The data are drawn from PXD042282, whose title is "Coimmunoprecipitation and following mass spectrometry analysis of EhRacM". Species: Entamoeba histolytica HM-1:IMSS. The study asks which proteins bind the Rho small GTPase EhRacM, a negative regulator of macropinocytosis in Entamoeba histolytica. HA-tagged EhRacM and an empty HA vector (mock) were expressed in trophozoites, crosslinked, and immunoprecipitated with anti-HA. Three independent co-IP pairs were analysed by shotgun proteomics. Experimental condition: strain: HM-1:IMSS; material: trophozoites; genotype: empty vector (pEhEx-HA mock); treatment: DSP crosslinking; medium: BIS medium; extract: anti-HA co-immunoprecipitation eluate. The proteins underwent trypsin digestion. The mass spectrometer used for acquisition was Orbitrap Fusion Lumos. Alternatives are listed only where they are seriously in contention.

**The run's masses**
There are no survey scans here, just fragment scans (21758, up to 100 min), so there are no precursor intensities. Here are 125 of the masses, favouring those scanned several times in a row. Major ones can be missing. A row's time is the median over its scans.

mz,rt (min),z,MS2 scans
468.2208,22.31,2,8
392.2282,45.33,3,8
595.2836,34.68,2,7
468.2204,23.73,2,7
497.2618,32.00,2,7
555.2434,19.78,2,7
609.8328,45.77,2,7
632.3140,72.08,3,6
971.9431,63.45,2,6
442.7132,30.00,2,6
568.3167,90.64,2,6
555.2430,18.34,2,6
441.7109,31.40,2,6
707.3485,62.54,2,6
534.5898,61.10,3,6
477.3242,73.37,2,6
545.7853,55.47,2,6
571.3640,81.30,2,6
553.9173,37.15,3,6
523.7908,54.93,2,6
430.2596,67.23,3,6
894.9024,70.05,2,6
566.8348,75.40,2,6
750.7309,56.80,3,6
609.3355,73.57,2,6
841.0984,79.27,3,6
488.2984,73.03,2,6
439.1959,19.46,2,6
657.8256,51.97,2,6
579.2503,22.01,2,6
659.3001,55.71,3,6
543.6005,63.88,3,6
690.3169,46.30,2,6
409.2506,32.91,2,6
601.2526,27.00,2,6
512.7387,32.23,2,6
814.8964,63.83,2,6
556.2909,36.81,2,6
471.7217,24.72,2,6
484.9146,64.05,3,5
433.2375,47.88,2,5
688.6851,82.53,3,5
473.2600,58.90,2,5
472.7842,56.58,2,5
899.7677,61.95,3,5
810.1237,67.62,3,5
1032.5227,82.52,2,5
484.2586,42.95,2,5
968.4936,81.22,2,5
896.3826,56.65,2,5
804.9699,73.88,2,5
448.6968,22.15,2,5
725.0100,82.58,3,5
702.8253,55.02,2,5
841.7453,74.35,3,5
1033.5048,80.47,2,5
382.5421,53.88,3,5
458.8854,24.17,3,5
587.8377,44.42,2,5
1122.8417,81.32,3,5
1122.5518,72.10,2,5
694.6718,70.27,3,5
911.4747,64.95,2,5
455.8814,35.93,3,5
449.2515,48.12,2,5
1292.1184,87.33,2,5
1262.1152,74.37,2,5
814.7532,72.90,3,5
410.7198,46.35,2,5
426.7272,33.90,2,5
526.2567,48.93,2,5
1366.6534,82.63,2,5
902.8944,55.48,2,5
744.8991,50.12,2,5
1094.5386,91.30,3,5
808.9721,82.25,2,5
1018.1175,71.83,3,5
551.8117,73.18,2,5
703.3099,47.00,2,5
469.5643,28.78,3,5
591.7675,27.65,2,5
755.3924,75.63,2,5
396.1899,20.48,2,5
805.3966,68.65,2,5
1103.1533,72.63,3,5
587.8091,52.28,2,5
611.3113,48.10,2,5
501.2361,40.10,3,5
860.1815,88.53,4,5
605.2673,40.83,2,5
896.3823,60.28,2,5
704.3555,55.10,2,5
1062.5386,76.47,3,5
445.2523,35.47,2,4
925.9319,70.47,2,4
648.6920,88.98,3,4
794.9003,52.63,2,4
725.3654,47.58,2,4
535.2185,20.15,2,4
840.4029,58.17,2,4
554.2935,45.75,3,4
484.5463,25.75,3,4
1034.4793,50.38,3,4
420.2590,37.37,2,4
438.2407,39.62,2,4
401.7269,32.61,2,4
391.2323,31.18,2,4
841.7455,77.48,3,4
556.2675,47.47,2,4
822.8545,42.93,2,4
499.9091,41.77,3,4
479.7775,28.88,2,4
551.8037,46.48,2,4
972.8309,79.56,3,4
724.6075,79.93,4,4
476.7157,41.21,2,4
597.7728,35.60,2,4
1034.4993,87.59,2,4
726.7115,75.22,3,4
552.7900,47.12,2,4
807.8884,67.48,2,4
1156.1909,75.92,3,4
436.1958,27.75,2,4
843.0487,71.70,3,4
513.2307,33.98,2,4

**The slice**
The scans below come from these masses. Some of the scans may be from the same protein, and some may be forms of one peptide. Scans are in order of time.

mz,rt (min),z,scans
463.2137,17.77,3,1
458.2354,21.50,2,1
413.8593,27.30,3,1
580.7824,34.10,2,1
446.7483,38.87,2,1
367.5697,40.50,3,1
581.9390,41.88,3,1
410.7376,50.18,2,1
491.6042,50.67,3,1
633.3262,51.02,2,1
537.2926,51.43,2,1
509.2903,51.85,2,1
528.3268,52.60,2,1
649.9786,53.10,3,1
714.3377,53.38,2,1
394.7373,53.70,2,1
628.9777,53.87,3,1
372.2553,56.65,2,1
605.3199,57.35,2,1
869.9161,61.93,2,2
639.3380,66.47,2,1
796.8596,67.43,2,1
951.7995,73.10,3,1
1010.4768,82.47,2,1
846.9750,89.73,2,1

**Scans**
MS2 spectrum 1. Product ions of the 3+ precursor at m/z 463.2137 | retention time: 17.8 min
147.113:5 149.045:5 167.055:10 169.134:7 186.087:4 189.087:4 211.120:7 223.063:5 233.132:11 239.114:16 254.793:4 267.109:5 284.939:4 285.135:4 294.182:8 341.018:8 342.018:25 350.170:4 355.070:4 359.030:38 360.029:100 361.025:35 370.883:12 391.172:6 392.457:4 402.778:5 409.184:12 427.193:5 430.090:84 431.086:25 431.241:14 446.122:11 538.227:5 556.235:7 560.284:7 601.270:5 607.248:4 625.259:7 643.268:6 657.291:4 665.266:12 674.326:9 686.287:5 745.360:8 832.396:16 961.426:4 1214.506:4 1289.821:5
Identified fragments:
147.11	y1
294.18	y2
431.24	y3
560.28	y4
674.33	y5
745.36	y6
832.40	y7
239.11	b2
427.19	b4
556.24	b5
643.27	b6
409.18	b4-H2O
538.23	b5-H2O
625.26	b6-H2O
211.12	a2
Top hit: HTSTESANEHFK, 99%
Protein: Ras guanine nucleotide exchange factor, putative (EHI_143100, C4MAJ3)

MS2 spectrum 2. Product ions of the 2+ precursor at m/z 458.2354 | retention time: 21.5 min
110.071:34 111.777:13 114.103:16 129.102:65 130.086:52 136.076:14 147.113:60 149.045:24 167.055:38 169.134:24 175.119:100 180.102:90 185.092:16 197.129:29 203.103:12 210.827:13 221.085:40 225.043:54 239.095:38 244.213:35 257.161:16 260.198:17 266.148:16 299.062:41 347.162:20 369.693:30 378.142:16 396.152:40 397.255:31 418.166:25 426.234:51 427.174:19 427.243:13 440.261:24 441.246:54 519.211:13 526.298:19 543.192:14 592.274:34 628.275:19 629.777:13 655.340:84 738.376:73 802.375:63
Identified fragments:
147.11	y1
260.20	y2
397.26	y3
526.30	y4
655.34	y5
802.38	y6
519.21	b4
129.10	y1-H2O
130.09	y1-NH3
738.38	y6-CH4SO
197.13	b2-CH4SO
592.27	b5-CH4SO
426.23	p-CH4SO++
378.14	internal-EEH-H2O
396.15	internal-EEH
110.07	imm. H
Top hit: LM(+15.99)EEHLK, 99%
Protein: Ras guanine nucleotide exchange factor, putative (EHI_143100, C4MAJ3)

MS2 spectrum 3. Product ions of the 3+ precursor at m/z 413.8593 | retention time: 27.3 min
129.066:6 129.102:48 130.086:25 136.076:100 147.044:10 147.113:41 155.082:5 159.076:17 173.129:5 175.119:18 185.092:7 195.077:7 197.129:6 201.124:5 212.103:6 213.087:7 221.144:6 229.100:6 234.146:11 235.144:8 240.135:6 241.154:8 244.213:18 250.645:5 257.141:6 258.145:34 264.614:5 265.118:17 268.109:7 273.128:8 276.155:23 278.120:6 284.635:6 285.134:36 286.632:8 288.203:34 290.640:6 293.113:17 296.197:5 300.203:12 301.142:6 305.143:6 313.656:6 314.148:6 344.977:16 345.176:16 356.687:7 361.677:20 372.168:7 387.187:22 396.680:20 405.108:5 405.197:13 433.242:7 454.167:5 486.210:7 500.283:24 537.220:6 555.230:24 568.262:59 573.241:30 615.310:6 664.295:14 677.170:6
Identified fragments:
147.11	y1
276.16	y2
405.20	y3
568.26	y4
284.64	y4++
285.13	b2
372.17	b3
486.21	b4
573.24	b5
129.10	y1-H2O
130.09	y1-NH3
258.15	y2-H2O
387.19	y3-H2O
555.23	b5-H2O
278.12	b5-H2O++
257.14	a2
265.12	internal-YE-CO
293.11	internal-YE
136.08	imm. Y
Top hit: FHSNSVYEEK, 99%
Protein: Uncharacterized protein (EHI_182570, C4LV38)

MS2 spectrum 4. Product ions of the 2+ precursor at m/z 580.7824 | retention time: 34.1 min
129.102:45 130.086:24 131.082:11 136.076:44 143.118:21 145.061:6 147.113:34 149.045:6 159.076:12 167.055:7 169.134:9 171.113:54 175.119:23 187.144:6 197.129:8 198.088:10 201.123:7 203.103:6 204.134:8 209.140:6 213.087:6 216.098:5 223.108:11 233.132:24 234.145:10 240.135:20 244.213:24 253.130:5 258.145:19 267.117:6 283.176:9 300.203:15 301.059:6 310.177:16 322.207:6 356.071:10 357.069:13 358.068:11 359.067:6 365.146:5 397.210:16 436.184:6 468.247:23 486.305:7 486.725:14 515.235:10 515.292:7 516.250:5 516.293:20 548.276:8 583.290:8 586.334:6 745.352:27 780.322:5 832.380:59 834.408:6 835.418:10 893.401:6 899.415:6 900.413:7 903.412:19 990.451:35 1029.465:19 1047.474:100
Identified fragments:
147.11	y1
310.18	y2
397.21	y3
468.25	y4
745.35	y6
832.38	y7
903.41	y8
990.45	y9
1047.47	y10
171.11	b2
258.15	b3
129.10	y1-H2O
130.09	y1-NH3
486.73	y9-H2O++
1029.47	y10-H2O
515.24	y10-H2O++
240.14	b3-H2O
143.12	a2
131.08	internal-SA-CO
145.06	internal-GS
159.08	internal-SA
198.09	internal-GSA-H2O
216.10	internal-GSA
365.15	internal-SYN
436.18	internal-ASYN
136.08	imm. Y
Top hit: IGSASYNASYK, 99%
Protein: Ras guanine nucleotide exchange factor, putative (EHI_143100, C4MAJ3)

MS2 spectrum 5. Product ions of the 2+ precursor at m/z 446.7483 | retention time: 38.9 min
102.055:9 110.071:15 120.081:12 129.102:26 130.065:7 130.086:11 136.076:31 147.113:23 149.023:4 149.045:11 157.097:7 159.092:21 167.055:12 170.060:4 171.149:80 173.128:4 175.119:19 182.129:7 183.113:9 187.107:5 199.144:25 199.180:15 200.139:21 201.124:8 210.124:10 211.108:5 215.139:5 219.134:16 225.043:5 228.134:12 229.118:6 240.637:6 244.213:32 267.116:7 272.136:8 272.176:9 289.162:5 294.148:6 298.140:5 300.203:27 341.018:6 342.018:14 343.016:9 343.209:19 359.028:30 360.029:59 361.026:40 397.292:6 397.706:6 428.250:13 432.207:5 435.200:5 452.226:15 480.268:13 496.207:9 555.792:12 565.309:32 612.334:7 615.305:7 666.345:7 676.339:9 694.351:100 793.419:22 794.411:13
Identified fragments:
175.12	y1
289.16	y2
452.23	y3
565.31	y4
694.35	y5
793.42	y6
199.14	b2
272.14	y2-NH3
435.20	y3-NH3
676.34	y5-H2O
171.15	a2
102.06	imm. E
136.08	imm. Y
Top hit: VVELYNR, 99%
Protein: Uncharacterized protein (EHI_182570, C4LV38)

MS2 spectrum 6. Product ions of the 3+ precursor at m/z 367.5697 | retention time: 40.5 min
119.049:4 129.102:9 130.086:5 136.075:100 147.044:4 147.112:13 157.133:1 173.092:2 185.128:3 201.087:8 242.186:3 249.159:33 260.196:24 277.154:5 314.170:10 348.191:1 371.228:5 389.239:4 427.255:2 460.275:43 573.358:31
Identified fragments:
147.11	y1
129.10	y1-H2O
130.09	y1-NH3
Top hit: IILQHLHVK, 60% / IEAIRKEIK isolated at M+1, 10% / anything else, 30%
The evidence is split between these peptides.
Protein: Ras guanine nucleotide exchange factor, putative (EHI_143100, C4MAJ3), if the peptide is right

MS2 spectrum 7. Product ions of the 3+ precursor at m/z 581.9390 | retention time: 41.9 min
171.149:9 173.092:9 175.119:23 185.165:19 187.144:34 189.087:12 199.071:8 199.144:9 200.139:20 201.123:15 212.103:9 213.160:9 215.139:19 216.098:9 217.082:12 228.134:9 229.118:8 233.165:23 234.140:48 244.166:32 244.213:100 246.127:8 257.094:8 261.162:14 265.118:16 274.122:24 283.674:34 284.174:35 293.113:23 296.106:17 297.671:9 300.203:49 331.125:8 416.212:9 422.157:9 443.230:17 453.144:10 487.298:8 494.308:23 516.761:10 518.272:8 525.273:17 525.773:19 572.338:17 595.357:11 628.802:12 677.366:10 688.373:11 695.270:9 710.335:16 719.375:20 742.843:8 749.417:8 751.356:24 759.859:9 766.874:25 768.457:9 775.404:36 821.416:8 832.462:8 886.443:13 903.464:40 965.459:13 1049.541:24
Identified fragments:
284.17	y2
494.31	y4
595.36	y5
1049.54	y9
525.27	y9++
274.12	b2
695.27	b5
821.42	y7-NH3
516.76	y9-NH3++
246.13	a2
525.77	y9++ iso1
Top hit: IC(+57.02)YEEPNQDTPLHK, 90%
Protein: Uncharacterized protein (EHI_182570, C4LV38)

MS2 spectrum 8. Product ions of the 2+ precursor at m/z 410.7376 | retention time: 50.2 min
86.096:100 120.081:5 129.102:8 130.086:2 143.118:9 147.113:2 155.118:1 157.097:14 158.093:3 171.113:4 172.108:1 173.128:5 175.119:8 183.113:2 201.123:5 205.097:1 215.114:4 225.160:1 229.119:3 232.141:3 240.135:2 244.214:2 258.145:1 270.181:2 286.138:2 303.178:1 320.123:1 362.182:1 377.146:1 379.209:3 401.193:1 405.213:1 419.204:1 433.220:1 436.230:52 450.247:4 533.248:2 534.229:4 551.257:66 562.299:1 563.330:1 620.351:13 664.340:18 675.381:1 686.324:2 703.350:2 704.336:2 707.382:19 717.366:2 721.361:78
Identified fragments:
175.12	y1
303.18	y2
450.25	y3
563.33	y4
620.35	y5
707.38	y6
201.12	b2
258.15	b3
158.09	y1-NH3
433.22	y3-NH3
183.11	b2-H2O
240.14	b3-H2O
173.13	a2
405.21	internal-SGLF
86.10	imm. L/I
120.08	imm. F
Top hit: LSGLFQR, 99%
Protein: Ras guanine nucleotide exchange factor, putative (EHI_143100, C4MAJ3)

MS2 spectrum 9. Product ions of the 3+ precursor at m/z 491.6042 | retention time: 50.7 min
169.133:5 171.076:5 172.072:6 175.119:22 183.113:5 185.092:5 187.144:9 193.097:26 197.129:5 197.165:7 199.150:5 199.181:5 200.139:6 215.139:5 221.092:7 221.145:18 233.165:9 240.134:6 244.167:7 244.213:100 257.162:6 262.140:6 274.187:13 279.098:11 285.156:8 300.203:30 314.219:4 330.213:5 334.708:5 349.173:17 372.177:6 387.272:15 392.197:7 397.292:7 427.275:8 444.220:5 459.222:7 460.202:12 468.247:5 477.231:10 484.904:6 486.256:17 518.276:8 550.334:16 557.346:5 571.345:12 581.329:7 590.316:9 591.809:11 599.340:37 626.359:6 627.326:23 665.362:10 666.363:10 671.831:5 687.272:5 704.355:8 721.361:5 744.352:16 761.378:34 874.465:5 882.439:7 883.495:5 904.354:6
Identified fragments:
262.14	y2
349.17	y3
477.23	y4
590.32	y5
704.36	y6
761.38	y7
874.47	y8
486.26	b4
599.34	b5
883.50	b8
459.22	y4-H2O
460.20	y4-NH3
744.35	y7-NH3
468.25	b4-H2O
581.33	b5-H2O
571.35	a5
285.16	internal-LGN
372.18	internal-EEI
Top hit: KVEEILGNLQSDK, 99%
Protein: Ras guanine nucleotide exchange factor, putative (EHI_143100, C4MAJ3)

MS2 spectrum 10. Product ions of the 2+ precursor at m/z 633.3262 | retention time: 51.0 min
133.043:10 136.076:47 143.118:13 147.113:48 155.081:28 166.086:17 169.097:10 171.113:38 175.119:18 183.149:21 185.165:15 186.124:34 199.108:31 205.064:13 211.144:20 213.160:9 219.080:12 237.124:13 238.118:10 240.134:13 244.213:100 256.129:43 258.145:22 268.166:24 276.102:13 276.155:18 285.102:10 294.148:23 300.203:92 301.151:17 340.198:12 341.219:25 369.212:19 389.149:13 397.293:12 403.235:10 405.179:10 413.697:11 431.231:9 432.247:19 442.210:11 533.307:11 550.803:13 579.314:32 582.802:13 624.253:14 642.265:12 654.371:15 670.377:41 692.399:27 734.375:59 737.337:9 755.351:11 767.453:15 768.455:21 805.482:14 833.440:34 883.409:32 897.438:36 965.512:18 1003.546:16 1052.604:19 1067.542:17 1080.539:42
Identified fragments:
147.11	y1
294.15	y2
734.38	y6
897.44	y7
1067.54	y9
582.80	y10++
199.11	b2
256.13	b3
369.21	b4
405.18	y3-H2O
670.38	y6-CH4SO
833.44	y7-CH4SO
1003.55	y9-CH4SO
550.80	y10-CH4SO++
238.12	b3-H2O
171.11	a2
341.22	a4
268.17	internal-PGI
431.23	internal-PGIY
136.08	imm. Y
Top hit: TPGIYPTIEM(+15.99)K, 99%
Protein: Ras guanine nucleotide exchange factor, putative (EHI_143100, C4MAJ3)

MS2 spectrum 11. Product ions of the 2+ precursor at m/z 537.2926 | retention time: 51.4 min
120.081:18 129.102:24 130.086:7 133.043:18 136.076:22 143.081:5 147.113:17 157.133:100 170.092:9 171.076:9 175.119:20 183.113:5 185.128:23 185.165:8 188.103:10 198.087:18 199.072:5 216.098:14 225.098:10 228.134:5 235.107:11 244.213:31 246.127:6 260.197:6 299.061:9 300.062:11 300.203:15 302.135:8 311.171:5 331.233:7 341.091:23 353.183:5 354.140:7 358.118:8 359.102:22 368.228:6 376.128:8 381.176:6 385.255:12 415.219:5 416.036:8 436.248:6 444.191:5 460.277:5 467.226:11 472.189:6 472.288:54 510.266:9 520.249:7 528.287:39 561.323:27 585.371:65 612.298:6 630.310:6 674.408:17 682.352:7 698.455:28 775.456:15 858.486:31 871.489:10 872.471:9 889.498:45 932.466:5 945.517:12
Identified fragments:
175.12	y1
385.26	y3
472.29	y4
585.37	y5
698.46	y6
858.49	y7
945.52	y8
216.10	b2
376.13	b3
368.23	y3-NH3
228.13	y4-NH3++
198.09	b2-H2O
199.07	b2-NH3
358.12	b3-H2O
359.10	b3-NH3
472.19	b4-NH3
188.10	a2
528.29	p-H2O++
133.04	imm. C(cam)
Top hit: QSC(+57.02)IISPLR, 99%
Protein: Ras guanine nucleotide exchange factor, putative (EHI_143100, C4MAJ3)
Apparently also in the isolation window: AINTITEAIK (2+), giving y1 147.11, b2 185.13, y2 260.20, y3 331.23, y4 460.28, y5 561.32, y6 674.41, y7 775.46, y8 889.50

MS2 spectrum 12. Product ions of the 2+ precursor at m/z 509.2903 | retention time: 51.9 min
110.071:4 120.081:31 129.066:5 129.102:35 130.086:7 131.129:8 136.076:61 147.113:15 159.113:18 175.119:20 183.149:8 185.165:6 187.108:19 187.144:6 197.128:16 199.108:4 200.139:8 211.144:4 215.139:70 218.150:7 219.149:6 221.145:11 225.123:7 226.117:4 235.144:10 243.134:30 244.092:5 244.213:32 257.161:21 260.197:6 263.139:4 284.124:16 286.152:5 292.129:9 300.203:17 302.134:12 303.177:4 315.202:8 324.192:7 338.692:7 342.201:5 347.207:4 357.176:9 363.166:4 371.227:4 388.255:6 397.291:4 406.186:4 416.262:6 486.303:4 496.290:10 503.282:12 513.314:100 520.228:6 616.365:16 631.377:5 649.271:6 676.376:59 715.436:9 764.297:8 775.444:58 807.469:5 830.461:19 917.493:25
Identified fragments:
175.12	y1
303.18	y2
416.26	y3
513.31	y4
257.16	y4++
676.38	y5
338.69	y5++
775.44	y6
243.13	b2
342.20	b3
286.15	y2-NH3
496.29	y4-NH3
225.12	b2-H2O
324.19	b3-H2O
215.14	a2
183.15	internal-PL-CO
211.14	internal-PL
235.14	internal-VY-CO
263.14	internal-VY
136.08	imm. Y
Top hit: EIVYPLQR, 99%
Protein: Ras guanine nucleotide exchange factor, putative (EHI_143100, C4MAJ3)
Apparently also in the isolation window: VSDVIDQLK (2+), giving y1 147.11, b2 187.11, y2 260.20, b3 302.13, y3 388.26, y4 503.28, y5 616.37, y6 715.44, y7 830.46, y8 917.49

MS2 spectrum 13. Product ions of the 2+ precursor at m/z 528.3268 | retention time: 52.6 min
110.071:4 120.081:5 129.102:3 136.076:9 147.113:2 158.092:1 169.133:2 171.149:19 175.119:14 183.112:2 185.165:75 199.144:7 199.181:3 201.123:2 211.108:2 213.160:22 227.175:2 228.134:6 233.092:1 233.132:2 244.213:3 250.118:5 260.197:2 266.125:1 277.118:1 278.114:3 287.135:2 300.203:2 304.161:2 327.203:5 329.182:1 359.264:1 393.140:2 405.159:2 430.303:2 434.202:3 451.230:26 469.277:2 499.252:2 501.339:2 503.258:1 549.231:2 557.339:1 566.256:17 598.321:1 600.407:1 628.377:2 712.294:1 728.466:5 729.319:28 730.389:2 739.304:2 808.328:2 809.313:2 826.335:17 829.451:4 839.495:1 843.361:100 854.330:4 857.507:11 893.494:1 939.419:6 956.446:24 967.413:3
Identified fragments:
147.11	y1
260.20	y2
359.26	y3
430.30	y4
501.34	y5
600.41	y6
728.47	y8
857.51	y9
199.14	b2
129.10	y1-H2O
839.50	y9-H2O
171.15	a2
Top hit: VVEGAVAAVIK, 90%
Protein: Ras guanine nucleotide exchange factor, putative (EHI_143100, C4MAJ3)
Apparently also in the isolation window: VLNYDFER (2+), giving y1 175.12, b2 213.16, y2 304.16, b3 327.20, y3 451.23, y4 566.26, y5 729.32, y6 843.36, y7 956.45

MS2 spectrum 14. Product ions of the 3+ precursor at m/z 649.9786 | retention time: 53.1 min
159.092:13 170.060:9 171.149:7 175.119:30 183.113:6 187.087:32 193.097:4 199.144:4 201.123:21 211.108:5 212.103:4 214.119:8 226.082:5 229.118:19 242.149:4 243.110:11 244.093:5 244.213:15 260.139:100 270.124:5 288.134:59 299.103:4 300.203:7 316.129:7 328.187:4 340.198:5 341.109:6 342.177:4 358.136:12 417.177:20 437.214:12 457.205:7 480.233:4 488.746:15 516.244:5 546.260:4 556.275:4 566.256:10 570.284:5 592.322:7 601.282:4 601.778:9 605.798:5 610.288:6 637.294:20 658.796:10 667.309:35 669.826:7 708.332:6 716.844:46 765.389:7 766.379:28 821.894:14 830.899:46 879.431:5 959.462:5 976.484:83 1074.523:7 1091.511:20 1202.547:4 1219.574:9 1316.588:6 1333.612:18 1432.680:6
Identified fragments:
175.12	y1
437.21	y3
566.26	y4
637.29	y5
765.39	y6
879.43	y7
976.48	y8
488.75	y8++
1091.51	y9
546.26	y9++
1219.57	y10
610.29	y10++
1333.61	y11
667.31	y11++
1432.68	y12
716.84	y12++
766.38	y13++
830.90	y14++
288.13	b2
417.18	b3
516.24	b4
959.46	y8-NH3
480.23	y8-NH3++
1202.55	y10-NH3
601.28	y10-H2O++
601.78	y10-NH3++
1316.59	y11-NH3
658.80	y11-NH3++
708.33	y12-NH3++
821.89	y14-H2O++
270.12	b2-H2O
260.14	a2
171.15	internal-VV-CO
199.14	internal-VV
201.12	internal-EV-CO
211.11	internal-EV-H2O
212.10	internal-PN
214.12	internal-VN
229.12	internal-EV
243.11	internal-NQ
244.09	internal-QD
316.13	internal-WE
328.19	internal-EVV
340.20	internal-PNK
342.18	internal-VNQ
358.14	internal-NQD
457.21	internal-VNQD
159.09	imm. W
Top hit: TWEVVNQDPNKAEFDR, 99%
Protein: Ras guanine nucleotide exchange factor, putative (EHI_143100, C4MAJ3)

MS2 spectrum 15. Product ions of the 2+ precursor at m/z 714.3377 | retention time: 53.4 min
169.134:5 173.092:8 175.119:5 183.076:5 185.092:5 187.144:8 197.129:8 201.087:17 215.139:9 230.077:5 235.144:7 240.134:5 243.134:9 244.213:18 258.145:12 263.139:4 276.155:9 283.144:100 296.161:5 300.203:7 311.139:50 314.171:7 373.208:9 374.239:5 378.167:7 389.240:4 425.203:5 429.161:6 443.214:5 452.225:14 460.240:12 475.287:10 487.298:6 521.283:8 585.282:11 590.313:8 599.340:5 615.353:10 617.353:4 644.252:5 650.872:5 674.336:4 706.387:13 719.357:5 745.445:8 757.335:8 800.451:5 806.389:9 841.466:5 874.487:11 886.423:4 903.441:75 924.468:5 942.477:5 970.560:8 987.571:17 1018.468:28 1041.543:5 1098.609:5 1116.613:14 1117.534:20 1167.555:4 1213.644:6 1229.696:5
Identified fragments:
374.24	y3
475.29	y4
590.31	y5
719.36	y6
806.39	y7
903.44	y8
452.23	y8++
1018.47	y9
1117.53	y10
311.14	b2
886.42	y8-NH3
283.14	a2
185.09	internal-PS
235.14	internal-YV-CO
263.14	internal-YV
378.17	internal-YVD
429.16	internal-DPSE
644.25	internal-PSEDTN
Top hit: FYVDPSEDTNIK, 99%
Protein: Ras guanine nucleotide exchange factor, putative (EHI_143100, C4MAJ3)

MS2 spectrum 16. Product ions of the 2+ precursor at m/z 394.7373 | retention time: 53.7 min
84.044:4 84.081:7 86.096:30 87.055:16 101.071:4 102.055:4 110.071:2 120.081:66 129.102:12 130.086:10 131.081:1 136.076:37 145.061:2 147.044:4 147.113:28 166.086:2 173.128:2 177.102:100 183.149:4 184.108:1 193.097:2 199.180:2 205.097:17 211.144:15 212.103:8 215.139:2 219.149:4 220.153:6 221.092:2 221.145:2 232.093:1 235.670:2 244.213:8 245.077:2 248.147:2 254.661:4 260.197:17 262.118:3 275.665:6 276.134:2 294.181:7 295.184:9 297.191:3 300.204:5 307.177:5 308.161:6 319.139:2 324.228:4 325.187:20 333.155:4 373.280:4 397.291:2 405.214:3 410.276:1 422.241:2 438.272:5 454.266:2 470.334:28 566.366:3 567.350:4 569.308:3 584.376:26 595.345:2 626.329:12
Identified fragments:
147.11	y1
260.20	y2
373.28	y3
470.33	y4
235.67	y4++
584.38	y5
205.10	b2
319.14	b3
129.10	y1-H2O
130.09	y1-NH3
567.35	y5-NH3
177.10	a2
183.15	internal-PL-CO
184.11	internal-NP-CO
211.14	internal-PL
212.10	internal-NP
262.12	internal-FN
324.23	internal-PLI
325.19	internal-NPL
438.27	internal-NPLI
84.08	imm. K-NH3
86.10	imm. L/I
87.06	imm. N
120.08	imm. F
Top hit: GFNPLIK, 99%
Protein: Ras guanine nucleotide exchange factor, putative (EHI_143100, C4MAJ3)

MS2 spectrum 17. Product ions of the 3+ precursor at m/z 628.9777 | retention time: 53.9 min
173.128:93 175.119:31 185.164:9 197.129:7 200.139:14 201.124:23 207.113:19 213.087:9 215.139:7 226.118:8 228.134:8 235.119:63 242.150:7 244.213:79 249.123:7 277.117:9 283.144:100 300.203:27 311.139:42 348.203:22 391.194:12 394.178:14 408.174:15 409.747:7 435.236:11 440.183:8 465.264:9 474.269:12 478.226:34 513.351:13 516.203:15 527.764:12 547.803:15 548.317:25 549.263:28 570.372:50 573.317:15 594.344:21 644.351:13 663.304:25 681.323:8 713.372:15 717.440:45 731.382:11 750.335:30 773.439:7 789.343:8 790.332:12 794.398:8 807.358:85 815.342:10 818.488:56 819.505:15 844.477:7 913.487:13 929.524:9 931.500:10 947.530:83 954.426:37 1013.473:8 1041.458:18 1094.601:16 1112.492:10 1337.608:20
Identified fragments:
175.12	y1
391.19	y3
478.23	y4
549.26	y5
663.30	y6
750.34	y7
807.36	y8
954.43	y9
1041.46	y10
1112.49	y11
1337.61	y13
201.12	b2
435.24	b4
548.32	b5
931.50	b9
789.34	y8-H2O
790.33	y8-NH3
913.49	b9-H2O
173.13	a2
348.20	internal-IPH
573.32	internal-PHLPQ
644.35	internal-PHLPQA
Top hit: SIPHLPQASFGSNASSER, 99%
Protein: Ras guanine nucleotide exchange factor, putative (EHI_143100, C4MAJ3)
Apparently also in the isolation window: YFETFGPIRK (2+), giving b2 311.14, b3 440.18, y4 513.35, y5 570.37, y6 717.44, y7 818.49, y8 947.53, y9 1094.60

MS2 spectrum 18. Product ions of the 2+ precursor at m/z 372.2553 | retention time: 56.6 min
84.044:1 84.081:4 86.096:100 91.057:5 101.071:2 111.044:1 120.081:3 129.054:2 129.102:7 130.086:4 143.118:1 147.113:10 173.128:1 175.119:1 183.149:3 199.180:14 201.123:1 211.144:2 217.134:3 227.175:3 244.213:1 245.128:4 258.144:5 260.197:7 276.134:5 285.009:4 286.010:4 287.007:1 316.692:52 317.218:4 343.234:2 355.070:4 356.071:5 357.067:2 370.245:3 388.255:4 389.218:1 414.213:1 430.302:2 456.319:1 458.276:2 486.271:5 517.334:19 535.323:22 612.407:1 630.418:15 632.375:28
Identified fragments:
147.11	y1
260.20	y2
317.22	y3
430.30	y4
517.33	y5
630.42	y6
227.18	b2
129.10	y1-H2O
130.09	y1-NH3
612.41	y6-H2O
199.18	a2
173.13	internal-LS-CO
201.12	internal-LS
258.14	internal-SLG
84.08	imm. K-NH3
86.10	imm. L/I
Top hit: ILSLGIK, 98%
Protein: Ras guanine nucleotide exchange factor, putative (EHI_143100, C4MAJ3)

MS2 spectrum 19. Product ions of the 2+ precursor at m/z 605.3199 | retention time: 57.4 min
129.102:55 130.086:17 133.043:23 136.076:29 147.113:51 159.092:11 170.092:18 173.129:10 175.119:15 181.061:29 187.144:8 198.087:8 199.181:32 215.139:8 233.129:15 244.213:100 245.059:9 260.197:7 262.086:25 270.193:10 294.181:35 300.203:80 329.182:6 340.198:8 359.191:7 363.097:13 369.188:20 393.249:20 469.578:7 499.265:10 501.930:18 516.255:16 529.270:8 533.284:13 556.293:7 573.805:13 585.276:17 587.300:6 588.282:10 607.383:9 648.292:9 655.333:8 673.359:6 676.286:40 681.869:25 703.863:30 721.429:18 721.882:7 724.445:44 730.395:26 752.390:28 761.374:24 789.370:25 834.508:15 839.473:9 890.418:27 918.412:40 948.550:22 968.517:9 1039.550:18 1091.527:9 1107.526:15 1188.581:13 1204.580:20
Identified fragments:
147.11	y1
294.18	y2
393.25	y3
607.38	y5
721.43	y6
834.51	y7
948.55	y8
262.09	b2
129.10	y1-H2O
130.09	y1-NH3
198.09	b2-CH4SO
245.06	b2-NH3
Top hit: NM(+15.99)NLNTIVFK, 99%
Protein: Ras guanine nucleotide exchange factor, putative (EHI_143100, C4MAJ3)

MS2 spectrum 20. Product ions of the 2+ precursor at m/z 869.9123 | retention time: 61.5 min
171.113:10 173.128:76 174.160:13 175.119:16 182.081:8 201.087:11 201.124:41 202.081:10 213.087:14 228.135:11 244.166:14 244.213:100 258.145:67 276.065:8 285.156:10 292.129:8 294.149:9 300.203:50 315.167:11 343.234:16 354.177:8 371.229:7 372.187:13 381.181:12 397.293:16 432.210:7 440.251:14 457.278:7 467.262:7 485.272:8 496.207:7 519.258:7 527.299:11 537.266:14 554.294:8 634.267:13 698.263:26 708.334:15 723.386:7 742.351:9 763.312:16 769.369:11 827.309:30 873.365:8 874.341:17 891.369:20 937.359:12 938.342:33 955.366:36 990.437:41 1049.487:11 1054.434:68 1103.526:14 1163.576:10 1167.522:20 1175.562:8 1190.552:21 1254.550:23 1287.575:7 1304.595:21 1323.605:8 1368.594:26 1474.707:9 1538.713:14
Identified fragments:
294.15	y2
381.18	y3
496.21	y4
698.26	y6
827.31	y7
955.37	y8
1054.43	y9
1167.52	y10
1254.55	y11
1368.59	y12
1538.71	y14
201.12	b2
258.15	b3
371.23	b4
485.27	b5
432.21	y4-CH4SO
634.27	y6-CH4SO
763.31	y7-CH4SO
891.37	y8-CH4SO
937.36	y8-H2O
938.34	y8-NH3
990.44	y9-CH4SO
1103.53	y10-CH4SO
1190.55	y11-CH4SO
1304.60	y12-CH4SO
1474.71	y14-CH4SO
467.26	b5-H2O
554.29	b6-H2O
173.13	a2
343.23	a4
457.28	a5
171.11	internal-IG
202.08	internal-NS
228.14	internal-LN
285.16	internal-GLN
315.17	internal-LNS
372.19	internal-GLNS
Top hit: SIGLNSLVQESDDSM(+15.99)K, 99%
Protein: Ras guanine nucleotide exchange factor, putative (EHI_143100, C4MAJ3)

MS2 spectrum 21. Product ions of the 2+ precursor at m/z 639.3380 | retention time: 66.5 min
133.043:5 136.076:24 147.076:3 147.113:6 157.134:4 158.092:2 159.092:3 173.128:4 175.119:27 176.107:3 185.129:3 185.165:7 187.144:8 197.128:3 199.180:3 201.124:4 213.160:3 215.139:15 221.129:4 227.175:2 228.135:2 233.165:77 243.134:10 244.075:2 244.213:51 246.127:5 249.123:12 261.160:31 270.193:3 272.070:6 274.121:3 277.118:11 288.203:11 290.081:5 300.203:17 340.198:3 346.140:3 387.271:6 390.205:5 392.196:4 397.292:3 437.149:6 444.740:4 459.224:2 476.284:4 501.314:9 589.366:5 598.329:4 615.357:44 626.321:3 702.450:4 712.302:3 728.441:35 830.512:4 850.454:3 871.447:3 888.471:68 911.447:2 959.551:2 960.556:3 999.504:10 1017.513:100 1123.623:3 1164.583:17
Identified fragments:
175.12	y1
288.20	y2
387.27	y3
501.31	y4
615.36	y5
728.44	y6
888.47	y7
444.74	y7++
1017.51	y8
1164.58	y9
261.16	b2
390.21	b3
158.09	y1-NH3
270.19	y2-H2O
598.33	y5-NH3
871.45	y7-NH3
999.50	y8-H2O
233.17	a2
185.17	internal-VI-CO
213.16	internal-VI
228.14	internal-IN
246.13	internal-C(+57.02)I-CO
249.12	internal-FE-CO
272.07	internal-EC(+57.02)-H2O
274.12	internal-C(+57.02)I
277.12	internal-FE
290.08	internal-EC(+57.02)
437.15	internal-FEC(+57.02)
133.04	imm. C(cam)
Top hit: LFEC(+57.02)INNVIR, 99%
Protein: Ras guanine nucleotide exchange factor, putative (EHI_143100, C4MAJ3)

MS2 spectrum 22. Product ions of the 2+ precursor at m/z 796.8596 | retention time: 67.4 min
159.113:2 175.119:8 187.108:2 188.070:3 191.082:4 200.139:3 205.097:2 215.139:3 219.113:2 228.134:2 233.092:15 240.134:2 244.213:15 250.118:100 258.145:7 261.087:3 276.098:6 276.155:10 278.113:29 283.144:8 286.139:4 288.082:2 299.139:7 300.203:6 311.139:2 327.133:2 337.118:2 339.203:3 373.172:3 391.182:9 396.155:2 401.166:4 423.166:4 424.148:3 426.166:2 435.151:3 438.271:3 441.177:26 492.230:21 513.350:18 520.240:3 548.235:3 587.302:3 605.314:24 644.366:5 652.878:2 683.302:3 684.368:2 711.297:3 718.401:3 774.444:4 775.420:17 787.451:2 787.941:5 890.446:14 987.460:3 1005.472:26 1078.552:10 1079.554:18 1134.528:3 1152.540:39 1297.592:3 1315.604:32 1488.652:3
Identified fragments:
276.16	y2
391.18	y3
492.23	y4
605.31	y5
718.40	y6
775.42	y7
890.45	y8
1005.47	y9
1152.54	y10
1315.60	y11
278.11	b2
441.18	b3
258.15	y2-H2O
373.17	y3-H2O
587.30	y5-H2O
987.46	y9-H2O
1134.53	y10-H2O
1297.59	y11-H2O
261.09	b2-NH3
423.17	b3-H2O
424.15	b3-NH3
250.12	a2
215.14	internal-LT
283.14	internal-YF-CO
286.14	internal-DGI
288.08	internal-DDG
299.14	internal-YY-CO
311.14	internal-YF
327.13	internal-YY
401.17	internal-DDGI
426.17	internal-YFD
435.15	internal-FDDG
Top hit: NYYFDDGILTDEK, 99%
Protein: Ras guanine nucleotide exchange factor, putative (EHI_143100, C4MAJ3)

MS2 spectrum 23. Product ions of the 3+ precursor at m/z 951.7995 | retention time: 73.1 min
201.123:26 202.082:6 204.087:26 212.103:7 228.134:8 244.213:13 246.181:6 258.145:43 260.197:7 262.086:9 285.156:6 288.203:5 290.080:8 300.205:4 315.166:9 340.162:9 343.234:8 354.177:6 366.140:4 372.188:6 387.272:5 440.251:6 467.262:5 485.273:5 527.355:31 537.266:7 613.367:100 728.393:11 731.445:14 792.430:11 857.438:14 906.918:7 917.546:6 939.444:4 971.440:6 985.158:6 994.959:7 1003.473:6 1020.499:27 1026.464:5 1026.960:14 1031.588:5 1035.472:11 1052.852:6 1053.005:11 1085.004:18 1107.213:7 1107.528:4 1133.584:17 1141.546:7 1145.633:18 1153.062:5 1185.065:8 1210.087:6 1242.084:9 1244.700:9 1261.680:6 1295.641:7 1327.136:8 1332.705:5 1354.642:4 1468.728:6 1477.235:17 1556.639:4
Compared with scan 20, the neutral mass is about 1114.57 Da heavier. Shared peaks include that scan's b2, b3 and b5.
Identified fragments:
288.20	y2
387.27	y3
613.37	y5
728.39	y6
857.44	y7
1020.50	y8
1133.58	y9
1261.68	y10
906.92	y15++
971.44	y16++
1035.47	y17++
1085.00	y18++
1141.55	y19++
1185.07	y20++
1242.08	y21++
1327.14	y23++
201.12	b2
258.15	b3
485.27	b5
1003.47	y8-NH3
939.44	y16-CH4SO++
1026.46	y17-H2O++
1026.96	y17-NH3++
1053.01	y18-CH4SO++
1153.06	y20-CH4SO++
1210.09	y21-CH4SO++
467.26	b5-H2O
202.08	internal-NS
228.13	internal-LN
285.16	internal-GLN
315.17	internal-LNS
372.19	internal-GLNS
Top hit: SIGLNSLVQESDDSM(+15.99)KLYEDPEVLR, 99%
Protein: Ras guanine nucleotide exchange factor, putative (EHI_143100, C4MAJ3)
Apparently also in the isolation window: GDFPNQVNNSVGFPGILK (2+), giving y2 260.20, y5 527.36, y7 731.45, y9 917.55, y10 1031.59, y11 1145.63, y12 1244.70

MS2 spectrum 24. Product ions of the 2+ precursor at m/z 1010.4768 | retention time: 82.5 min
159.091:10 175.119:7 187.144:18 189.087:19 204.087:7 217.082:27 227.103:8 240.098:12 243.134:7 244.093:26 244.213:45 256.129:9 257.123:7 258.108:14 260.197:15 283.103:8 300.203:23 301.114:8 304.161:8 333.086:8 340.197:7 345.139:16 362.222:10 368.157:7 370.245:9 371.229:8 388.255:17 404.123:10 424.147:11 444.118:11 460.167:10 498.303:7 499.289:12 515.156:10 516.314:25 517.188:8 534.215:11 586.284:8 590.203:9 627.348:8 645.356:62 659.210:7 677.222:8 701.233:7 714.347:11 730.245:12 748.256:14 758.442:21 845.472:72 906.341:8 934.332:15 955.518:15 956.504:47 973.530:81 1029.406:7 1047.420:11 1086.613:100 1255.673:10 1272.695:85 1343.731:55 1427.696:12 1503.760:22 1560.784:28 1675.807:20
Identified fragments:
260.20	y2
388.26	y3
516.31	y4
645.36	y5
758.44	y6
845.47	y7
973.53	y8
1086.61	y9
1272.70	y10
1343.73	y11
1503.76	y12
1560.78	y13
1675.81	y14
217.08	b2
345.14	b3
460.17	b4
517.19	b5
677.22	b6
748.26	b7
934.33	b8
1047.42	b9
370.25	y3-H2O
371.23	y3-NH3
498.30	y4-H2O
499.29	y4-NH3
627.35	y5-H2O
955.52	y8-H2O
956.50	y8-NH3
1255.67	y10-NH3
659.21	b6-H2O
730.25	b7-H2O
1029.41	b9-H2O
189.09	a2
906.34	a8
240.10	internal-EQ-H2O
243.13	internal-IE
244.09	internal-QD
257.12	internal-QQ
258.11	internal-EQ
301.11	internal-QDG
333.09	internal-DGC(+57.02)
404.12	internal-DGC(+57.02)A
159.09	imm. W
Top hit: SEQDGC(+57.02)AWIQSIEQQLK, 99%
Protein: Uncharacterized protein (EHI_182570, C4LV38)

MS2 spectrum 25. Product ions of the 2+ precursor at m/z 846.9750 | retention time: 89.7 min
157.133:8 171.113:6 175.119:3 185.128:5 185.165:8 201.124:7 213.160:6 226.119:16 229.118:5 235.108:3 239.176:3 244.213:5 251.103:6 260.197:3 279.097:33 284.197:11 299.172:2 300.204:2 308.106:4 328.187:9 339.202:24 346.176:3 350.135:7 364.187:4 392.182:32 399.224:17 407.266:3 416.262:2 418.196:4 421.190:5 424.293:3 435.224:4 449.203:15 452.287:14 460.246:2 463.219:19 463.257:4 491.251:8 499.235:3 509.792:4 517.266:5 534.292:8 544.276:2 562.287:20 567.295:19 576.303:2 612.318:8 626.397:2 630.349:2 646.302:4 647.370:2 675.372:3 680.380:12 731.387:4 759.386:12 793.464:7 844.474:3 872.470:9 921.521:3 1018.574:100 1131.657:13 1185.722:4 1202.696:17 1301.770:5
Identified fragments:
260.20	y2
407.27	y3
567.30	y4
680.38	y5
793.46	y6
921.52	y7
1018.57	y8
509.79	y8++
1131.66	y9
1202.70	y10
1301.77	y11
279.10	b2
392.18	b3
491.25	b4
562.29	b5
675.37	b6
544.28	b5-H2O
251.10	a2
364.19	a3
463.26	a4
534.29	a5
157.13	internal-AI-CO
171.11	internal-VA
185.13	internal-AI
185.17	internal-IV-CO
201.12	internal-DI-CO
213.16	internal-IV
226.12	internal-PQ
229.12	internal-DI
284.20	internal-IVA
308.11	internal-C(+57.02)F
328.19	internal-DIV
339.20	internal-IPQ
399.22	internal-DIVA
421.19	internal-IC(+57.02)F
452.29	internal-IPQI
612.32	internal-PQIIC(+57.02)
759.39	internal-PQIIC(+57.02)F
Top hit: YDIVAIPQIIC(+57.02)FIK, 99%
Protein: Ras guanine nucleotide exchange factor, putative (EHI_143100, C4MAJ3)

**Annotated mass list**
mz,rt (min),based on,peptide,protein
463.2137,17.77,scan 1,HTSTESANEHFK,"Ras guanine nucleotide exchange factor, putative (C4MAJ3)"
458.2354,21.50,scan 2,LM(+15.99)EEHLK,"Ras guanine nucleotide exchange factor, putative (C4MAJ3)"
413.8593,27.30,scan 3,FHSNSVYEEK,Uncharacterized protein (C4LV38)
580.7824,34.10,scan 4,IGSASYNASYK,"Ras guanine nucleotide exchange factor, putative (C4MAJ3)"
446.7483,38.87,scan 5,VVELYNR,Uncharacterized protein (C4LV38)
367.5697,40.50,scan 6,IILQHLHVK (uncertain),"Ras guanine nucleotide exchange factor, putative (C4MAJ3), if the peptide is right"
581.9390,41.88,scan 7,IC(+57.02)YEEPNQDTPLHK,Uncharacterized protein (C4LV38)
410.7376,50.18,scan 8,LSGLFQR,"Ras guanine nucleotide exchange factor, putative (C4MAJ3)"
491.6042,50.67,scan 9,KVEEILGNLQSDK,"Ras guanine nucleotide exchange factor, putative (C4MAJ3)"
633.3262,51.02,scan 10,TPGIYPTIEM(+15.99)K,"Ras guanine nucleotide exchange factor, putative (C4MAJ3)"
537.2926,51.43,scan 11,QSC(+57.02)IISPLR,"Ras guanine nucleotide exchange factor, putative (C4MAJ3)"
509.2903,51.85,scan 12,EIVYPLQR,"Ras guanine nucleotide exchange factor, putative (C4MAJ3)"
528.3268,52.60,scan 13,VVEGAVAAVIK,"Ras guanine nucleotide exchange factor, putative (C4MAJ3)"
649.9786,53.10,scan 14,TWEVVNQDPNKAEFDR,"Ras guanine nucleotide exchange factor, putative (C4MAJ3)"
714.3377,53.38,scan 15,FYVDPSEDTNIK,"Ras guanine nucleotide exchange factor, putative (C4MAJ3)"
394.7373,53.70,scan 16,GFNPLIK,"Ras guanine nucleotide exchange factor, putative (C4MAJ3)"
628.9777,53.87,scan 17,SIPHLPQASFGSNASSER,"Ras guanine nucleotide exchange factor, putative (C4MAJ3)"
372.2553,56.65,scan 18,ILSLGIK,"Ras guanine nucleotide exchange factor, putative (C4MAJ3)"
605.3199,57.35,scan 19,NM(+15.99)NLNTIVFK,"Ras guanine nucleotide exchange factor, putative (C4MAJ3)"
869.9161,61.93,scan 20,SIGLNSLVQESDDSM(+15.99)K,"Ras guanine nucleotide exchange factor, putative (C4MAJ3)"
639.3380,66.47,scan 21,LFEC(+57.02)INNVIR,"Ras guanine nucleotide exchange factor, putative (C4MAJ3)"
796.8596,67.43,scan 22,NYYFDDGILTDEK,"Ras guanine nucleotide exchange factor, putative (C4MAJ3)"
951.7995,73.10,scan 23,SIGLNSLVQESDDSM(+15.99)KLYEDPEVLR,"Ras guanine nucleotide exchange factor, putative (C4MAJ3)"
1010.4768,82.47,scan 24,SEQDGC(+57.02)AWIQSIEQQLK,Uncharacterized protein (C4LV38)
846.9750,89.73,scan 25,YDIVAIPQIIC(+57.02)FIK,"Ras guanine nucleotide exchange factor, putative (C4MAJ3)"

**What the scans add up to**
- Scans 1, 2, 4, 8, 9, 10, 11, 12, 13, 14, 15, 16, 17, 18, 19, 20, 21, 22, 23 and 25: 20 peptides of Ras guanine nucleotide exchange factor, putative (EHI_143100, C4MAJ3). These scans cover residues 79-89, 91-108, 132-167, 199-206, 291-327, 345-354, 441-458, 476-491, 600-606, 634-656, 707-716 and 722-748 of its 763 residues. Scan 6 may belong here too.
- Scans 3, 5, 7 and 24: 4 peptides of Uncharacterized protein (EHI_182570, C4LV38). These scans cover residues 514-534 and 567-593 of its 600 residues.